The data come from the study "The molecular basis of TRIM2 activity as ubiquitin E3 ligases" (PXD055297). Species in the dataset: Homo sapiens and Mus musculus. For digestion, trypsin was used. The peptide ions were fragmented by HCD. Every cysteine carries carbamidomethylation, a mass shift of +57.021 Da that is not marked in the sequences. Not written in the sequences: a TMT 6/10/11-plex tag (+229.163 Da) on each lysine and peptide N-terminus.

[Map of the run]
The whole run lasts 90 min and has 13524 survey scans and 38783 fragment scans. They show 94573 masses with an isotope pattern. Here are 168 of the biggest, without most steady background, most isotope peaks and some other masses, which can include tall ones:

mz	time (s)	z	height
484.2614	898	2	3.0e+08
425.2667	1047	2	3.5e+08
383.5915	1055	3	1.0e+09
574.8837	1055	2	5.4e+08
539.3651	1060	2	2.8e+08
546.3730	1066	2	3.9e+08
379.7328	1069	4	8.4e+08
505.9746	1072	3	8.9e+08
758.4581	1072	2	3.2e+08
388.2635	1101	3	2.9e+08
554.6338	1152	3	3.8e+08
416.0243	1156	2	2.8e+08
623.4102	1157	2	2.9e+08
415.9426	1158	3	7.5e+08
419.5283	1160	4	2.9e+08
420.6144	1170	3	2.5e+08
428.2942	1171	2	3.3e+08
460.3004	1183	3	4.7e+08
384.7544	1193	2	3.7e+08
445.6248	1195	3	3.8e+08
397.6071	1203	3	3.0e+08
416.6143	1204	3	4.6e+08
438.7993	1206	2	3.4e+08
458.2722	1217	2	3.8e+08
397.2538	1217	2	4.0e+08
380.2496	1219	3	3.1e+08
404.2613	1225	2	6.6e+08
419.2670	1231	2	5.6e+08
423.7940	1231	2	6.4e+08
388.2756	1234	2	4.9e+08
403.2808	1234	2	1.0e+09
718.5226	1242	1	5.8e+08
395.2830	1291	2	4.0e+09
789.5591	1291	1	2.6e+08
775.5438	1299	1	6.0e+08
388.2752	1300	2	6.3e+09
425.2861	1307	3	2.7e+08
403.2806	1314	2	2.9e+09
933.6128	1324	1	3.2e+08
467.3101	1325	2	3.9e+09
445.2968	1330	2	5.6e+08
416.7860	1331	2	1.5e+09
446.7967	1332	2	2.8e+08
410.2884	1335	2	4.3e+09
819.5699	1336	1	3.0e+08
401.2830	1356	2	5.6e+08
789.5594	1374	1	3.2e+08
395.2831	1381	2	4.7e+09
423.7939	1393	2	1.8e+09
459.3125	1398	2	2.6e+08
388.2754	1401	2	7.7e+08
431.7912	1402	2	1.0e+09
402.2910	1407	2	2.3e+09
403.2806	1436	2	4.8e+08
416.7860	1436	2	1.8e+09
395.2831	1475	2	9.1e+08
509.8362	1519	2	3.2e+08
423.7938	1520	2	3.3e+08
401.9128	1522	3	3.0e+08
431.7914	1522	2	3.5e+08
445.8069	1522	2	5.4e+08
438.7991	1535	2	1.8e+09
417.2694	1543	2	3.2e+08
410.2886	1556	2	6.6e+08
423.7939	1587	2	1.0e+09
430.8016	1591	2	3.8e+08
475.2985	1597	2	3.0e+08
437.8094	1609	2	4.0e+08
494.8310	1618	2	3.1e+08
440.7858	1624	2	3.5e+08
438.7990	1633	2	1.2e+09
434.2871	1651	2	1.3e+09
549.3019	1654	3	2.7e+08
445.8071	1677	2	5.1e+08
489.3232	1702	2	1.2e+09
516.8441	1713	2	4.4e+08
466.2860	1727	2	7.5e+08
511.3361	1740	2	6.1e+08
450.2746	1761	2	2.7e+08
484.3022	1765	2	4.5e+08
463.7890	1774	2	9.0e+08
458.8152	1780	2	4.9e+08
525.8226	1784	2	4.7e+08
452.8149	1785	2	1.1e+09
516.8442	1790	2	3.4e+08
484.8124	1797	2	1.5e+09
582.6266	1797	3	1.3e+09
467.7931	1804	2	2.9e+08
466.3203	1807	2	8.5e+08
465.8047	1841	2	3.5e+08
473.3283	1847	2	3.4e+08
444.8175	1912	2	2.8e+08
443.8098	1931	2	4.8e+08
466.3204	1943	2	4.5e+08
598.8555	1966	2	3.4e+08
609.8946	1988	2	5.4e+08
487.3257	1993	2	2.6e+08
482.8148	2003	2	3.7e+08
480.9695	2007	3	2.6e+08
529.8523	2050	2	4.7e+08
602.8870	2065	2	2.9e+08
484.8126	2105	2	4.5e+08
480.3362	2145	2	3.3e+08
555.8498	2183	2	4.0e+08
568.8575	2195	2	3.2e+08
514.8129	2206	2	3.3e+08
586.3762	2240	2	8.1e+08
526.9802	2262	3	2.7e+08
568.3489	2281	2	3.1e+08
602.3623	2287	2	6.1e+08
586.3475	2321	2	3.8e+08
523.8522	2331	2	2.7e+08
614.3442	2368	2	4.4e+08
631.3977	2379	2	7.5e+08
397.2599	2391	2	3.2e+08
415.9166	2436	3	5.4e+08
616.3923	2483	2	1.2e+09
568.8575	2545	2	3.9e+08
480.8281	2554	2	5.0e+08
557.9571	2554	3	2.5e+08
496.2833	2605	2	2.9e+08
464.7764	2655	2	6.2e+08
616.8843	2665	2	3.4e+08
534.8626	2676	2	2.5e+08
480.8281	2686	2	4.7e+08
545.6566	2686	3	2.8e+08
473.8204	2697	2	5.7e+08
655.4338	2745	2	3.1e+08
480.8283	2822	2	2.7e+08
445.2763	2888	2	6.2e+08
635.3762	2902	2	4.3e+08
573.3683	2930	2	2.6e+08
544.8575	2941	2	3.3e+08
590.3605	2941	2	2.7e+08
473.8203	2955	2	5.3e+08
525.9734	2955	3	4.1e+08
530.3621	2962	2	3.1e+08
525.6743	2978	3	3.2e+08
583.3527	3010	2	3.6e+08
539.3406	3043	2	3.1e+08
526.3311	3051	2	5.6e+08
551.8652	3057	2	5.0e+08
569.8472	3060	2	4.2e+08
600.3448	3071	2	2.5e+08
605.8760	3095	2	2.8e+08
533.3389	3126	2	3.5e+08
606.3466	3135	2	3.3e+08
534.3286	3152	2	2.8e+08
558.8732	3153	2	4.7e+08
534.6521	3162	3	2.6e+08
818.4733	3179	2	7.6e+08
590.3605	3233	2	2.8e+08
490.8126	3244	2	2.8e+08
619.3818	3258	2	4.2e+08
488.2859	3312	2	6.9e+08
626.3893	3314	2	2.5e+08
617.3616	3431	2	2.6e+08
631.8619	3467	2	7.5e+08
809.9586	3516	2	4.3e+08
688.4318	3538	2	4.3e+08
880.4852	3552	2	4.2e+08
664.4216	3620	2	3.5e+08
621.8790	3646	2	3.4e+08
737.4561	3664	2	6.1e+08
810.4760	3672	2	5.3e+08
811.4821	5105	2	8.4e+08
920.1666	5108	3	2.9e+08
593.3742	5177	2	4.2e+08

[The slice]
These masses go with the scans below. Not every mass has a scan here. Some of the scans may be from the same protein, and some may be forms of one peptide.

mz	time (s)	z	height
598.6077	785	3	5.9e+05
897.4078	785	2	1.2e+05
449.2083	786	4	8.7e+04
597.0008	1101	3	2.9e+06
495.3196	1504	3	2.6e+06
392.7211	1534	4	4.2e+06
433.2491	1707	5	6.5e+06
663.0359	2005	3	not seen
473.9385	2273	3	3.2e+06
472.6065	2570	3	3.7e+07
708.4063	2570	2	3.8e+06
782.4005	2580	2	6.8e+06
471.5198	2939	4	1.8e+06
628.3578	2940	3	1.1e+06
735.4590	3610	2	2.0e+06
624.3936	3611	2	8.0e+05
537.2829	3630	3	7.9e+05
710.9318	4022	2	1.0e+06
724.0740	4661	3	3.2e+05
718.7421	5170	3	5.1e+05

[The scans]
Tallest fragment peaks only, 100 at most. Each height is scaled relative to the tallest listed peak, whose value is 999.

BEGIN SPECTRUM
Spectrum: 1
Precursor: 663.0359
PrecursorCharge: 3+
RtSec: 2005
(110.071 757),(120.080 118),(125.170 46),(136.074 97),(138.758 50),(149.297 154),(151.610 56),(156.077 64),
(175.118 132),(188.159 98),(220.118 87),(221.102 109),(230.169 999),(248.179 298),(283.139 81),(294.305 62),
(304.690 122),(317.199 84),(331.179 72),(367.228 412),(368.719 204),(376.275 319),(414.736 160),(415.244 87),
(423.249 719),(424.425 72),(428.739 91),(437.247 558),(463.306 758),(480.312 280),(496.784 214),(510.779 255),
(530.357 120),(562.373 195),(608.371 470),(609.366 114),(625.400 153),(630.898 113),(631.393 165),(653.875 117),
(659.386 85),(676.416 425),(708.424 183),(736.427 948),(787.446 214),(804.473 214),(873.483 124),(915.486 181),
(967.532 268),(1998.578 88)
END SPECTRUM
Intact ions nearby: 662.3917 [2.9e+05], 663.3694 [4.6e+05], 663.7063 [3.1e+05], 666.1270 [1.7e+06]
Fragment assignments: 376.275 y1, 463.306 y2, 562.373 y3, 676.416 y4, 804.473 y5, 967.532 y6, 367.228 b1, 480.312 b2, 608.371 b3, 304.690 b3++, 736.427 b4, 368.719 b4++, 873.483 b5, 437.247 b5++, 510.779 b6++, 659.386 y4-NH3, 787.446 y5-NH3, 428.739 b5-NH3++, 110.071 imm(H), 120.080 imm(F), 136.074 imm(Y), 230.169 intact tag
Plausible peptides:
- HIQQHFYQNVSK 99%
Source protein: Zinc finger protein 592 (Znf592, Q8BHZ4)

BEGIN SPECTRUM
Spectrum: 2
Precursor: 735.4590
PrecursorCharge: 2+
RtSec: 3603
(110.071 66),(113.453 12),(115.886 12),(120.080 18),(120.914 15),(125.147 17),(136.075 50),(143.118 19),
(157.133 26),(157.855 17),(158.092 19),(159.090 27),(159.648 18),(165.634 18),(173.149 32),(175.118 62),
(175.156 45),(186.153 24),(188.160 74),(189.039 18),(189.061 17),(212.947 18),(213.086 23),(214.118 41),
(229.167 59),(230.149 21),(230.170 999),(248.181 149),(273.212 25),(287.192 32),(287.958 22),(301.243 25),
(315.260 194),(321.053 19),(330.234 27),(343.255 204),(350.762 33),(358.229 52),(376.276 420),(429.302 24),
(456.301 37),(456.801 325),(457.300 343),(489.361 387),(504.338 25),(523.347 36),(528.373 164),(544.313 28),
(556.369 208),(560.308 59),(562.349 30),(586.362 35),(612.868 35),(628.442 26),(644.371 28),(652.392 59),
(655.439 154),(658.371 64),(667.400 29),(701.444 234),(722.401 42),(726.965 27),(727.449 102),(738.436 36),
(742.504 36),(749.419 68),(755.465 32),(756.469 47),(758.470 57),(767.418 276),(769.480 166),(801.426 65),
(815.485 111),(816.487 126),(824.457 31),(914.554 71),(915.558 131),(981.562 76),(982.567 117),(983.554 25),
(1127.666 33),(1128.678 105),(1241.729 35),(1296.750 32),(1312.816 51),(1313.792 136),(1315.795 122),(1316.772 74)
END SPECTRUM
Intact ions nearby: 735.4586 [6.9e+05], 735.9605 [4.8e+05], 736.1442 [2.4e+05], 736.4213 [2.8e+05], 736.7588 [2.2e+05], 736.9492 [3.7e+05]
Fragment assignments: 376.276 y1, 489.361 y2, 701.444 y4, 815.485 y5, 914.554 y6, 1127.666 y8, 343.255 b1, 457.300 b2, 556.369 b3, 655.439 b4, 769.480 b5, 981.562 b7, 315.260 a1, 429.302 a2, 528.373 a3, 230.170 intact tag
Plausible peptides:
- INVVNPDLK 99%
Source protein: HSPB1-associated protein 1 (Hspbap1, Q8BK58)

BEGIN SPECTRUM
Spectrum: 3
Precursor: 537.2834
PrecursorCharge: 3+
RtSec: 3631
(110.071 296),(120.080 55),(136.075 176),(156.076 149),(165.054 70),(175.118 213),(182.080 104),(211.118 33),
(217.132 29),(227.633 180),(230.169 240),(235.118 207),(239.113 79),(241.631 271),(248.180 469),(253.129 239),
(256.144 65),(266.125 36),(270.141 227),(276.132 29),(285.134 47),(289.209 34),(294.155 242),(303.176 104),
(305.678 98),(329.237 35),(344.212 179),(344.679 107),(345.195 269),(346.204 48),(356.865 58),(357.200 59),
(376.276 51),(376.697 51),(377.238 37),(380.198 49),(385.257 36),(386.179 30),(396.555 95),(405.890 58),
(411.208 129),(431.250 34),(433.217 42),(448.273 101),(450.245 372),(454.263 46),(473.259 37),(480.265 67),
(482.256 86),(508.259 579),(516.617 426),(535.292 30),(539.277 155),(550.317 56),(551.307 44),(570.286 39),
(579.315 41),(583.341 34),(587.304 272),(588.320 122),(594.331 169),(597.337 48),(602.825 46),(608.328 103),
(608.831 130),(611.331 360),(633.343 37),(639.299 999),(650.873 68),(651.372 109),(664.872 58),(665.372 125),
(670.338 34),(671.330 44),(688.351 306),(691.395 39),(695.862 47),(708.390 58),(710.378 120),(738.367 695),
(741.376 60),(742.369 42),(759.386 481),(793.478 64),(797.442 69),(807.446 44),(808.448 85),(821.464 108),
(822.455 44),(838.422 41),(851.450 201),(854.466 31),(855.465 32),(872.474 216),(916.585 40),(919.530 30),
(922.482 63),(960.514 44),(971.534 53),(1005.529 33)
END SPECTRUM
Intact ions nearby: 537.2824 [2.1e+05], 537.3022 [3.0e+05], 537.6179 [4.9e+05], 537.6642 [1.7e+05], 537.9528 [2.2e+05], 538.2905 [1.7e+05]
Fragment assignments: 175.118 y1, 303.176 y2, 450.245 y3, 587.304 y4, 294.155 y4++, 688.351 y5, 344.679 y5++, 759.386 y6, 380.198 y6++, 872.474 y7, 971.534 y8, 345.195 b1, 508.259 b2, 639.299 b3, 738.367 b4, 851.450 b5, 922.482 b6, 433.217 y3-NH3, 670.338 y5-H2O, 671.330 y5-NH3, 741.376 y6-H2O, 854.466 y7-H2O, 1005.529 b7-H2O, 480.265 a2, 211.118 internal TH-CO, 239.113 internal TH, 276.132 internal FQ, 285.134 internal HF, 386.179 internal THF, 110.071 imm(H), 120.080 imm(F), 136.075 imm(Y), 230.169 intact tag, 855.465 y7-H2O isotope
Plausible peptides:
- DYMVLATHFQR 99%
Source protein: Zinc finger protein 592 (Znf592, Q8BHZ4)

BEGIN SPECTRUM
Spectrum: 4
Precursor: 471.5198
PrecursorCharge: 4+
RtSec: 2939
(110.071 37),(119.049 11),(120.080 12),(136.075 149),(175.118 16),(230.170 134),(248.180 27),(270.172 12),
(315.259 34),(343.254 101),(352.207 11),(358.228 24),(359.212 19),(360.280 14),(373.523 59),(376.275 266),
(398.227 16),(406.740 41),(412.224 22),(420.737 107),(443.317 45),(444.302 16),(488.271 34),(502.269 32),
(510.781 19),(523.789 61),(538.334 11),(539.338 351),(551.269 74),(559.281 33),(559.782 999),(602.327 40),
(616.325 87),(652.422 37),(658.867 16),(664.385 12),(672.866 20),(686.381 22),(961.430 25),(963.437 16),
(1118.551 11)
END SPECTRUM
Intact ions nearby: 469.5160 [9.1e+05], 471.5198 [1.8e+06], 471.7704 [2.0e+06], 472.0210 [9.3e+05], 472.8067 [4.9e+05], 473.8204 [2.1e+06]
Fragment assignments: 376.275 y1, 539.338 y2, 270.172 y2++, 652.422 y3, 352.207 b4++, 420.737 b5++, 502.269 b6++, 1118.551 b7, 559.782 b7++, 373.523 b7+++, 616.325 b8++, 672.866 b9++, 658.867 y9-H2O++, 686.381 b4-NH3, 412.224 b5-NH3++, 551.269 b7-NH3++, 110.071 imm(H), 136.075 imm(Y), 230.170 intact tag
Plausible peptides:
- YRPGHYDILYK 99%
Source protein: Ubiquitin thioesterase OTUB1 (Otub1, Q7TQI3)

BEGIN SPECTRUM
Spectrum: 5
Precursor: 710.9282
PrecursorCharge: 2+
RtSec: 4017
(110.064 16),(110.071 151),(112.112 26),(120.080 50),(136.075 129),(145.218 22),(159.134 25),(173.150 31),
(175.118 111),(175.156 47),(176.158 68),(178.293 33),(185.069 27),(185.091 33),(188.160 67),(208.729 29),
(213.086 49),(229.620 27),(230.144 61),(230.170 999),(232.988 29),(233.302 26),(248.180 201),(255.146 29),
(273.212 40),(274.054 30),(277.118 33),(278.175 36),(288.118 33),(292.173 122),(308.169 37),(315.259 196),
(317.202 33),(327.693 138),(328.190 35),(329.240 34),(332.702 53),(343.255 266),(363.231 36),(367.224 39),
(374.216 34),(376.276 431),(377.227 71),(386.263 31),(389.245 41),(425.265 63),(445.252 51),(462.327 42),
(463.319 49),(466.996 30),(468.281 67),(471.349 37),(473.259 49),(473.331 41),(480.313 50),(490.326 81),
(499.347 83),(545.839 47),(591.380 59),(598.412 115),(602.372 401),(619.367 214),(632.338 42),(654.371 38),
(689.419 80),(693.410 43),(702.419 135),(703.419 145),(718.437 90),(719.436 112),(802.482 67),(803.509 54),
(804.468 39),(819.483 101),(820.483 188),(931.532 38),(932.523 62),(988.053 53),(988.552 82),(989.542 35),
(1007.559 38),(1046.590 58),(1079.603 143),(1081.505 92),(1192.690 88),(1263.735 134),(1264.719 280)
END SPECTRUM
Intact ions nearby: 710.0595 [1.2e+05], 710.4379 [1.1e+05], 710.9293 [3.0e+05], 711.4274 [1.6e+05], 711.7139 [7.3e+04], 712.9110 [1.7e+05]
Fragment assignments: 376.276 y1, 602.372 y3, 703.419 y4, 802.482 y5, 931.532 y6, 343.255 b1, 490.326 b2, 619.367 b3, 718.437 b4, 819.483 b5, 315.259 a1, 462.327 a2, 702.419 precursor-NH3++, 120.080 imm(F), 230.170 intact tag
Plausible peptides:
- LFEVTPEK 99%
Source protein: U3 small nucleolar RNA-associated protein 4 homolog (Utp4, Q8R2N2)

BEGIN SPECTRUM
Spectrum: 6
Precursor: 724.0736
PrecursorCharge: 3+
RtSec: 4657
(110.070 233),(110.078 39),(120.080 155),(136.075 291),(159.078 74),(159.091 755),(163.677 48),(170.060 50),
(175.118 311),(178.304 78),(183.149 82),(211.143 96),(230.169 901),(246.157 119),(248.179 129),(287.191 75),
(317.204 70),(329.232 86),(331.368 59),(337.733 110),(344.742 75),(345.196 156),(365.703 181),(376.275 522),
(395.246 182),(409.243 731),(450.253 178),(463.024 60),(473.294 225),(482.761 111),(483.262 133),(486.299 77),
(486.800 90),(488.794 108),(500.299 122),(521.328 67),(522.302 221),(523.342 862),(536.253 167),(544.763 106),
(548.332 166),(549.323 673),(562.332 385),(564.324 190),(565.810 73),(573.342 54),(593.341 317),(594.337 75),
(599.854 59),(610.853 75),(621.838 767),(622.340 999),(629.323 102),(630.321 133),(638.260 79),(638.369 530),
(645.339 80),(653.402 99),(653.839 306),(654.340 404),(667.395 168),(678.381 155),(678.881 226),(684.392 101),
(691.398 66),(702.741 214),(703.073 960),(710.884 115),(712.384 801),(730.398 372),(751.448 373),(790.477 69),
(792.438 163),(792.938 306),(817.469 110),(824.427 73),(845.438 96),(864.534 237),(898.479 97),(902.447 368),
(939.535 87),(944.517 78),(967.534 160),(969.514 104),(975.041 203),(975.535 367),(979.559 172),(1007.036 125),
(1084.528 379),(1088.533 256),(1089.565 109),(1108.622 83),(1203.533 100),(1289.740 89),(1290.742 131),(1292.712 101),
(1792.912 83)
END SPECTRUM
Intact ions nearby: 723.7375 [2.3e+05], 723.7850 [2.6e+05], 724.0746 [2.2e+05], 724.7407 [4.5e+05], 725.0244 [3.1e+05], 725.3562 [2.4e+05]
Fragment assignments: 376.275 y1, 523.342 y2, 638.369 y3, 751.448 y4, 864.534 y5, 979.559 y6, 345.196 b1, 817.469 b3, 409.243 b3++, 482.761 b4++, 653.839 b7++, 824.427 b10++, 317.204 a1, 702.741 precursor-CH4SO+++, 120.080 imm(F), 230.169 intact tag, 483.262 b4++ isotope, 654.340 b7++ isotope
Plausible peptides:
- DKDM[Oxidation]VQDLLDFK 99%
Source protein: Cullin-4A (Cul4a, Q3TCH7)

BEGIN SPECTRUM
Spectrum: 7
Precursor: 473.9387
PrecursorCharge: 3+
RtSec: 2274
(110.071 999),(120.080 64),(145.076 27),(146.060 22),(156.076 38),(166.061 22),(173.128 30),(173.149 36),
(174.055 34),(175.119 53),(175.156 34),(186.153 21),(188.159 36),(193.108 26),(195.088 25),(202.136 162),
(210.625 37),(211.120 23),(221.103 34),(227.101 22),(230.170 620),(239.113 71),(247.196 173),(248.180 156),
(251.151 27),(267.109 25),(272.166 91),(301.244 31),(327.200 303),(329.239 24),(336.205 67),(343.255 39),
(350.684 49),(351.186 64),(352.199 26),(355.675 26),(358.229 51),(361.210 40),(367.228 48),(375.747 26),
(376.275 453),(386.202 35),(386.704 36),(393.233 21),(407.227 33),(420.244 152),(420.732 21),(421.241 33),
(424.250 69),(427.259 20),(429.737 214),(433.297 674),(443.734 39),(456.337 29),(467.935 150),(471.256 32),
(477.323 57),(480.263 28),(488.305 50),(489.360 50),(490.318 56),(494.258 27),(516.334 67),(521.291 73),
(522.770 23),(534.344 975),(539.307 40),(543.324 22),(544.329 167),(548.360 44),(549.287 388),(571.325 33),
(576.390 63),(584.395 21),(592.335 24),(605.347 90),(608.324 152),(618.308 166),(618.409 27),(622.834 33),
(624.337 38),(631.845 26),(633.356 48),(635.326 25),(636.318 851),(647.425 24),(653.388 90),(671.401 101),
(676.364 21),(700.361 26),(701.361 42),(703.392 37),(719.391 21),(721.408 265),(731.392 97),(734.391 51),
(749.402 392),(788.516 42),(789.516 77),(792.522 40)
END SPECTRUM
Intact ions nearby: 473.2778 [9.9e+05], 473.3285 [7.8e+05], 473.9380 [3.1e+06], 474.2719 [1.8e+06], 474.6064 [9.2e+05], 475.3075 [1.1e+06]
Fragment assignments: 376.275 y1, 433.297 y2, 534.344 y3, 671.401 y4, 336.205 y4++, 420.244 b1, 549.287 b2, 636.318 b3, 749.402 b4, 443.734 b5++, 494.258 b6++, 522.770 b7++, 516.334 y3-H2O, 653.388 y4-H2O, 327.200 y4-H2O++, 427.259 y6-H2O++, 618.308 b3-H2O, 731.392 b4-H2O, 521.291 a2, 608.324 a3, 721.408 a4, 467.935 precursor-H2O+++, 211.120 internal HT-CO, 221.103 internal HT-H2O, 239.113 internal HT, 251.151 internal LH, 352.199 internal LHT, 110.071 imm(H), 230.170 intact tag
Plausible peptides:
- W[Trp->Kynurenin]ESLHTGK 90%
Source protein: Thyroid hormone receptor-associated protein 3 (Thrap3, Q569Z6)

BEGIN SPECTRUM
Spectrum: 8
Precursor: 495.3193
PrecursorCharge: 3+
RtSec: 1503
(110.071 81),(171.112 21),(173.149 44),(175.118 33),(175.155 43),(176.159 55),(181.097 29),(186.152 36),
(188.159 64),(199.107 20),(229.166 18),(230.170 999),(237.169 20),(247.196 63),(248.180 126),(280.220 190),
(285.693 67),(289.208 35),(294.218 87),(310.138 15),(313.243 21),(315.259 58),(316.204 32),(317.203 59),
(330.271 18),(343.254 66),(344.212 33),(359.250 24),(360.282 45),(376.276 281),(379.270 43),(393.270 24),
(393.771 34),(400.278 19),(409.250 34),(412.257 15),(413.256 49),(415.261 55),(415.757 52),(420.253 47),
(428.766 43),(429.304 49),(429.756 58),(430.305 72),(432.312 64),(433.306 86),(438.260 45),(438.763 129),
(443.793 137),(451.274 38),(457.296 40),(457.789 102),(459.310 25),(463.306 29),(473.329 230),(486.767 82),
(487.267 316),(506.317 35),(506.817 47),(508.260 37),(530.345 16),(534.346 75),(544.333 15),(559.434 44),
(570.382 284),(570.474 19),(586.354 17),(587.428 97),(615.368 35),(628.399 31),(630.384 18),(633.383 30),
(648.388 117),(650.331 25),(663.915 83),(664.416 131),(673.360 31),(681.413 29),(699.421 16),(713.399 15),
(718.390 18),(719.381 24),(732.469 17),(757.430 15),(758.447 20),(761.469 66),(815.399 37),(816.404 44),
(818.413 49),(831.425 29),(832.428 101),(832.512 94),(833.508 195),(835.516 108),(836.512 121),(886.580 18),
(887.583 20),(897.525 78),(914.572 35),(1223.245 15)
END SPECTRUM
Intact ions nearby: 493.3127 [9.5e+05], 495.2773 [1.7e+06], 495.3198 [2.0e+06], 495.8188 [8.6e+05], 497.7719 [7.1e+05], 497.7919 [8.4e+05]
Fragment assignments: 376.276 y1, 473.329 y2, 237.169 y2++, 570.382 y3, 285.693 y3++, 699.421 y4, 897.525 y6, 587.428 b1, 294.218 b1++, 393.270 b3++, 914.572 b4, 457.789 b4++, 506.317 b5++, 359.250 y1-NH3, 681.413 y4-H2O, 559.434 a1, 886.580 a4, 230.170 intact tag, 887.583 a4 isotope
Plausible peptides:
- KPTEPPK 95%
Source protein: Protein FAM193A (Fam193a, Q8CGI1)

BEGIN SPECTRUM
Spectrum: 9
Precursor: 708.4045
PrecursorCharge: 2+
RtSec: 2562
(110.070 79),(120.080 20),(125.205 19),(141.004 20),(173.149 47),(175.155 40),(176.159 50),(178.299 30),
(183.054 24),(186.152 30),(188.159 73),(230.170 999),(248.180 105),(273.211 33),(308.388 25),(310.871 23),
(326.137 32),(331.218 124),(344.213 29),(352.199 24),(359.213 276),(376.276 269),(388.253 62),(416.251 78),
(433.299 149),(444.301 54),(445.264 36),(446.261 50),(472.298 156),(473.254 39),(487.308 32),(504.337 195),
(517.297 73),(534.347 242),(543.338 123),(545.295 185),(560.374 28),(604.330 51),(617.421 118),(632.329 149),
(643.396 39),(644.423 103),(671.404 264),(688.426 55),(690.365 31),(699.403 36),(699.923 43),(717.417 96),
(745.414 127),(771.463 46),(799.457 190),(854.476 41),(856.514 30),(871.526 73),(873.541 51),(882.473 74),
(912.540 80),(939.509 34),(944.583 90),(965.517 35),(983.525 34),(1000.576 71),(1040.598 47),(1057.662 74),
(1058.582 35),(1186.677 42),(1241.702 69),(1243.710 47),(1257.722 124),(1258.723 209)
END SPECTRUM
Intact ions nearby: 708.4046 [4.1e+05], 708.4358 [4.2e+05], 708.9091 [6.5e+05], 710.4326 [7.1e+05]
Relative to scan 7, this peptide measures about 4.00 Da lighter. The peaks in common include scan 7's y1, y2, y3 and y4. Shifted by that mass: that scan's b1 to 416.251, b2 to 545.295, b3 to 632.329, b4 to 745.414.
Fragment assignments: 376.276 y1, 433.299 y2, 534.347 y3, 671.404 y4, 871.526 y6, 1000.576 y7, 416.251 b1, 545.295 b2, 632.329 b3, 745.414 b4, 882.473 b5, 983.525 b6, 965.517 b6-H2O, 388.253 a1, 517.297 a2, 604.330 a3, 717.417 a4, 854.476 a5, 699.403 precursor-H2O++, 352.199 internal LHT, 110.070 imm(H), 230.170 intact tag
Plausible peptides:
- WESLHTGK 99%
Source protein: Thyroid hormone receptor-associated protein 3 (Thrap3, Q569Z6)

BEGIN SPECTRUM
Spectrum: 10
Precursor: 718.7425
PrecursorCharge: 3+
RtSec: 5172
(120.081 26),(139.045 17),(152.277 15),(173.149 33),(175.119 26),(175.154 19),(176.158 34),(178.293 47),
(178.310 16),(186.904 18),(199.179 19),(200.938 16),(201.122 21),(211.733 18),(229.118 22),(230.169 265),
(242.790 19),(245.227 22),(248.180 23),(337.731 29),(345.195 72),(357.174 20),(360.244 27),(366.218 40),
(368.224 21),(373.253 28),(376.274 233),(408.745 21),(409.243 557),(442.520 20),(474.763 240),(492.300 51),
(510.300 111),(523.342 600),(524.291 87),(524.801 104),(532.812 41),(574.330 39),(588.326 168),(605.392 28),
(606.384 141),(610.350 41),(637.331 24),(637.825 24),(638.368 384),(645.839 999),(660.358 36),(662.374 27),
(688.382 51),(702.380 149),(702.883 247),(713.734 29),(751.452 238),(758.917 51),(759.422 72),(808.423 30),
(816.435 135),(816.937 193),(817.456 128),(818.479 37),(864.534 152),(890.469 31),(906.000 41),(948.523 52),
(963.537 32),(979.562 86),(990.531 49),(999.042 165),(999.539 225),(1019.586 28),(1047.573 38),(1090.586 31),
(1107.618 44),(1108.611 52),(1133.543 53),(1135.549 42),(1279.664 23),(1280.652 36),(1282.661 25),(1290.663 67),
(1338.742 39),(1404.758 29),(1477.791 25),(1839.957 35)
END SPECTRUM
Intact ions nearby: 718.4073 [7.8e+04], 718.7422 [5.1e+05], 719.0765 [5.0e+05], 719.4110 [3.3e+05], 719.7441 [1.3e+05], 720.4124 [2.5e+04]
Compared with scan 6, the neutral mass is about 15.99 Da lighter. Shared peaks include scan 6's b1, b3++, y1, y2, y3, y4, y5 and y6. Shifted by that mass, divided by the ion's charge: scan 6's b4++ to 474.763, b7++ to 645.839, b10++ to 816.435.
Fragment assignments: 376.274 y1, 523.342 y2, 638.368 y3, 751.452 y4, 864.534 y5, 979.562 y6, 1107.618 y7, 345.195 b1, 409.243 b3++, 948.523 b4, 474.763 b4++, 524.291 b5++, 588.326 b6++, 1290.663 b7, 645.839 b7++, 702.380 b8++, 758.917 b9++, 816.435 b10++, 1090.586 y7-NH3, 660.358 y9-H2O++, 637.331 b7-NH3++, 201.122 internal DL-CO, 229.118 internal DL, 357.174 internal QDL, 120.081 imm(F), 230.169 intact tag, 702.883 b8++ isotope, 759.422 b9++ isotope, 816.937 b10++ isotope, 1108.611 y7 isotope
Plausible peptides:
- DKDMVQDLLDFK 99%
Source protein: Cullin-4A (Cul4a, Q3TCH7)

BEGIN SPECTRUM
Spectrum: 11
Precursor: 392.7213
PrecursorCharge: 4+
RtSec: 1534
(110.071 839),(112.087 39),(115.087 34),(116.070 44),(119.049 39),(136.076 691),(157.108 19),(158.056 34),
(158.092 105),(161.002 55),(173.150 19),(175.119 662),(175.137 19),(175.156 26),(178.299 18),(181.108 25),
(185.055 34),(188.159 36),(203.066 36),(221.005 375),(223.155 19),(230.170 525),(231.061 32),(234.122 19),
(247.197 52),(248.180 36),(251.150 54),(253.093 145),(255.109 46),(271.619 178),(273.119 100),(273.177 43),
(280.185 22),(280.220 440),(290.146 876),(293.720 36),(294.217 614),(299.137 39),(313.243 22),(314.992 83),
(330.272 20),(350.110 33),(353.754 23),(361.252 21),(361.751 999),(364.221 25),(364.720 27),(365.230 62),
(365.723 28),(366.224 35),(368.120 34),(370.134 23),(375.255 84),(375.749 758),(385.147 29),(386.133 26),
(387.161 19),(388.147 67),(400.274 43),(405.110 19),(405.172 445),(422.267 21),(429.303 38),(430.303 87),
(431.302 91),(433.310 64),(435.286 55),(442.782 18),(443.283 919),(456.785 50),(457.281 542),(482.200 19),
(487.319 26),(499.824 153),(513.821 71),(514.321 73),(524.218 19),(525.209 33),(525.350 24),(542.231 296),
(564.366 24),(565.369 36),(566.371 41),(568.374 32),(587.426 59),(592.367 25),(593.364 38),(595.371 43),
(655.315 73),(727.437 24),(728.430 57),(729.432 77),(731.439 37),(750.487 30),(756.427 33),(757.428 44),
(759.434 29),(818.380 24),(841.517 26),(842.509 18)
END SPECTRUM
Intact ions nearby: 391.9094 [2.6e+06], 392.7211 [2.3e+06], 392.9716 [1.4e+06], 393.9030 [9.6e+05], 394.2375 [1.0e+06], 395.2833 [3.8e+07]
Fragment assignments: 175.119 y1, 290.146 y2, 405.172 y3, 542.231 y4, 271.619 y4++, 655.315 y5, 818.380 y6, 587.426 b1, 294.217 b1++, 750.487 b2, 375.749 b2++, 457.281 b3++, 513.821 b4++, 157.108 y1-H2O, 158.092 y1-NH3, 273.119 y2-NH3, 387.161 y3-H2O, 388.147 y3-NH3, 524.218 y4-H2O, 525.209 y4-NH3, 203.066 internal DD-CO, 223.155 internal LH-CO, 231.061 internal DD, 251.150 internal LH, 253.093 internal HD, 368.120 internal HDD, 110.071 imm(H), 112.087 imm(R-NH3), 136.076 imm(Y), 230.170 intact tag, 514.321 b4++ isotope
Plausible peptides:
- KYYLHDDR 99%
Source protein: Thyroid hormone receptor-associated protein 3 (Thrap3, Q569Z6)

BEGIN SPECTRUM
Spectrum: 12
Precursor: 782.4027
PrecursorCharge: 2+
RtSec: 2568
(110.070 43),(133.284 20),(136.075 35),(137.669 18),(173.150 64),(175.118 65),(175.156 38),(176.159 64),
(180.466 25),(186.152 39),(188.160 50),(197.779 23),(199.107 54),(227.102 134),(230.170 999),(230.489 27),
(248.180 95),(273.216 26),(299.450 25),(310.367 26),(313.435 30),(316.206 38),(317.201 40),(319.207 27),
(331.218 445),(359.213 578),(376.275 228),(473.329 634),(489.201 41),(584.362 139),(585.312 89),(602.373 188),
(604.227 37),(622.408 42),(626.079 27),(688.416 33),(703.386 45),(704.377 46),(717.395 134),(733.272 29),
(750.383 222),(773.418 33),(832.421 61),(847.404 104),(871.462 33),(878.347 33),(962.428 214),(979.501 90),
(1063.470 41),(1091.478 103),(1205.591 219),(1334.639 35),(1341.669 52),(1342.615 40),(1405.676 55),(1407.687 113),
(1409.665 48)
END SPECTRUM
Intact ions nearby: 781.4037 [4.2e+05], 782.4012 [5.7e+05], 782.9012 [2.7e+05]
Fragment assignments: 376.275 y1, 473.329 y2, 602.373 y3, 717.395 y4, 832.421 y5, 979.501 y6, 1205.591 y8, 359.213 b1, 585.312 b3, 847.404 b5, 962.428 b6, 1091.478 b7, 584.362 y3-H2O, 331.218 a1, 199.107 internal PE-CO, 227.102 internal PE, 489.201 internal PEFD, 604.227 internal PEFDD, 733.272 internal PEFDDE, 230.170 intact tag
Plausible peptides:
- EPEFDDEPK 99%
Source protein: Thyroid hormone receptor-associated protein 3 (Thrap3, Q569Z6)

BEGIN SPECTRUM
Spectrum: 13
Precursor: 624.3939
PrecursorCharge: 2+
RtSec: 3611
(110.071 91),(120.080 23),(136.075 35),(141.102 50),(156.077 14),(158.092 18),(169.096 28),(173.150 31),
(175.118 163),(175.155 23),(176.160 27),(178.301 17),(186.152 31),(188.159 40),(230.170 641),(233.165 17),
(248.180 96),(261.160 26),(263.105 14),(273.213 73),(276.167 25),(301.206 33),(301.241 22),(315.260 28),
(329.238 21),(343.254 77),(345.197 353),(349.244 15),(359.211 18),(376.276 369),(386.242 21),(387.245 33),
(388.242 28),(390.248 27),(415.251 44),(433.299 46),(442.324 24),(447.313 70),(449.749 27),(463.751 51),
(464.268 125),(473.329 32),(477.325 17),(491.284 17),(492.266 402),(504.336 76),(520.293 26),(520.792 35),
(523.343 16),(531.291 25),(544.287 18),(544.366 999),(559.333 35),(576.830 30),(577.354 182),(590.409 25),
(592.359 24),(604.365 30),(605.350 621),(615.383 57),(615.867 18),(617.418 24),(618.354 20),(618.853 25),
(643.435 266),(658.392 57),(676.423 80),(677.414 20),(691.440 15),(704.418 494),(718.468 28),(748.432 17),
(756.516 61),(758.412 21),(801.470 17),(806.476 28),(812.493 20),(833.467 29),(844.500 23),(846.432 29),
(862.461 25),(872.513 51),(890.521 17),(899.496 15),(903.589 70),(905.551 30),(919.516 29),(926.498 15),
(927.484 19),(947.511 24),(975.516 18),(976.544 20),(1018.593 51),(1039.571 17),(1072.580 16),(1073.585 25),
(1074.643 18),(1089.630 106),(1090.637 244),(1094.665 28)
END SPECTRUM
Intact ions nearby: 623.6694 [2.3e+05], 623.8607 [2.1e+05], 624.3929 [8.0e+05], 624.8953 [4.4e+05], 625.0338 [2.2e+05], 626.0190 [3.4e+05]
Fragment assignments: 376.276 y1, 447.313 y2, 544.366 y3, 643.435 y4, 756.516 y5, 903.589 y6, 345.197 b1, 492.266 b2, 605.350 b3, 704.418 b4, 801.470 b5, 872.513 b6, 464.268 a2, 577.354 a3, 676.423 a4, 615.383 precursor-H2O++, 141.102 internal PA-CO, 169.096 internal PA, 233.165 internal FL-CO, 261.160 internal FL, 120.080 imm(F), 230.170 intact tag
Plausible peptides:
- DFLVPAK 75%
- DFIVPAK 20%
Source protein: Rho guanine nucleotide exchange factor 40 (Arhgef40, Q3UPH7) (or a close relative)

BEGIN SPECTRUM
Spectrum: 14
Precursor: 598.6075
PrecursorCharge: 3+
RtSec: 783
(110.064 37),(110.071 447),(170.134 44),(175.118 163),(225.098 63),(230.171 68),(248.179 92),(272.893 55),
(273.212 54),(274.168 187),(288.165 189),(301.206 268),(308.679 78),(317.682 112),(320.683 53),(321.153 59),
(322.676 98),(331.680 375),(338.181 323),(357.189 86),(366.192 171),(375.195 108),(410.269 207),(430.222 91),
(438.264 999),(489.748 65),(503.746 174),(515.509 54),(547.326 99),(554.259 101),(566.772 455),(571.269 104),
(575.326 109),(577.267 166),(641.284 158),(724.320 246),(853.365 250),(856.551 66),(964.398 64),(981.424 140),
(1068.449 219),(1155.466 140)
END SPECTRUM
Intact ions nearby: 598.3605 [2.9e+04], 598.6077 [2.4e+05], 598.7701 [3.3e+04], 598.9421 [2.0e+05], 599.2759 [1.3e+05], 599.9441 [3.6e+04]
Fragment assignments: 175.118 y1, 338.181 y2, 554.259 y4, 641.284 y5, 301.206 b1, 438.264 b2, 575.326 b3, 288.165 b3++, 331.680 b4++, 375.195 b5++, 503.746 b7++, 577.267 b8++, 724.320 y6-CH4SO, 853.365 y7-CH4SO, 981.424 y8-CH4SO, 1068.449 y9-CH4SO, 322.676 b4-H2O++, 366.192 b5-H2O++, 430.222 b6-H2O++, 273.212 a1, 410.269 a2, 547.326 a3, 225.098 internal HS, 110.071 imm(H), 230.171 intact tag
Plausible peptides:
- AHHSSQEM[Oxidation]SSEYR 99%
Source protein: Ethanolamine-phosphate cytidylyltransferase (Pcyt2, Q922E4)

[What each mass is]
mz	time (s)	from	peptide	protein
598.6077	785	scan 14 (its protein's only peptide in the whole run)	AHHSSQEM[Oxidation]SSEYR	Pcyt2 (rests on one peptide)
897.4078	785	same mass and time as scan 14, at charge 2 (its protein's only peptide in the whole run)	AHHSSQEM[Oxidation]SSEYR	Pcyt2 (rests on one peptide)
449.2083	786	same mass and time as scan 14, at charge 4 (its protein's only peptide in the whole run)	AHHSSQEM[Oxidation]SSEYR	Pcyt2 (rests on one peptide)
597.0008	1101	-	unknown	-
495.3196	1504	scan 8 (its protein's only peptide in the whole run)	KPTEPPK	Fam193a (rests on one peptide)
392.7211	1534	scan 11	KYYLHDDR	Thrap3
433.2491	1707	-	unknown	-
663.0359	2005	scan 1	HIQQHFYQNVSK	Znf592
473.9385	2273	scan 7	W[Trp->Kynurenin]ESLHTGK	Thrap3
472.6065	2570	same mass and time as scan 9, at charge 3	WESLHTGK	Thrap3
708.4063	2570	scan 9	WESLHTGK	Thrap3
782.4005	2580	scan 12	EPEFDDEPK	Thrap3
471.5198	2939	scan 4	YRPGHYDILYK	Otub1
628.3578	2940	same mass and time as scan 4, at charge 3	YRPGHYDILYK	Otub1
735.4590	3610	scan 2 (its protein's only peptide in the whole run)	INVVNPDLK	Hspbap1 (rests on one peptide)
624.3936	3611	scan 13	DFLVPAK (I or L uncertain)	Arhgef40 (or a close relative)
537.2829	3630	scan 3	DYMVLATHFQR	Znf592
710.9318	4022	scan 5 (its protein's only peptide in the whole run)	LFEVTPEK	Utp4 (rests on one peptide)
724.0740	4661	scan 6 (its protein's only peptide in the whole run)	DKDM[Oxidation]VQDLLDFK	Cul4a (rests on one peptide)
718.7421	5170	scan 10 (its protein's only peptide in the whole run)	DKDMVQDLLDFK	Cul4a (rests on one peptide)

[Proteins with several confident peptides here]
- Scans 1 and 3: 2 peptides of Zinc finger protein 592 (Znf592, Q8BHZ4). These scans cover residues 722-732 and 875-886 of its 1262 residues.
- Scans 7, 9, 11 and 12: 3 peptides of Thyroid hormone receptor-associated protein 3 (Thrap3, Q569Z6). These scans cover residues 440-448, 469-476 and 875-882 of its 951 residues.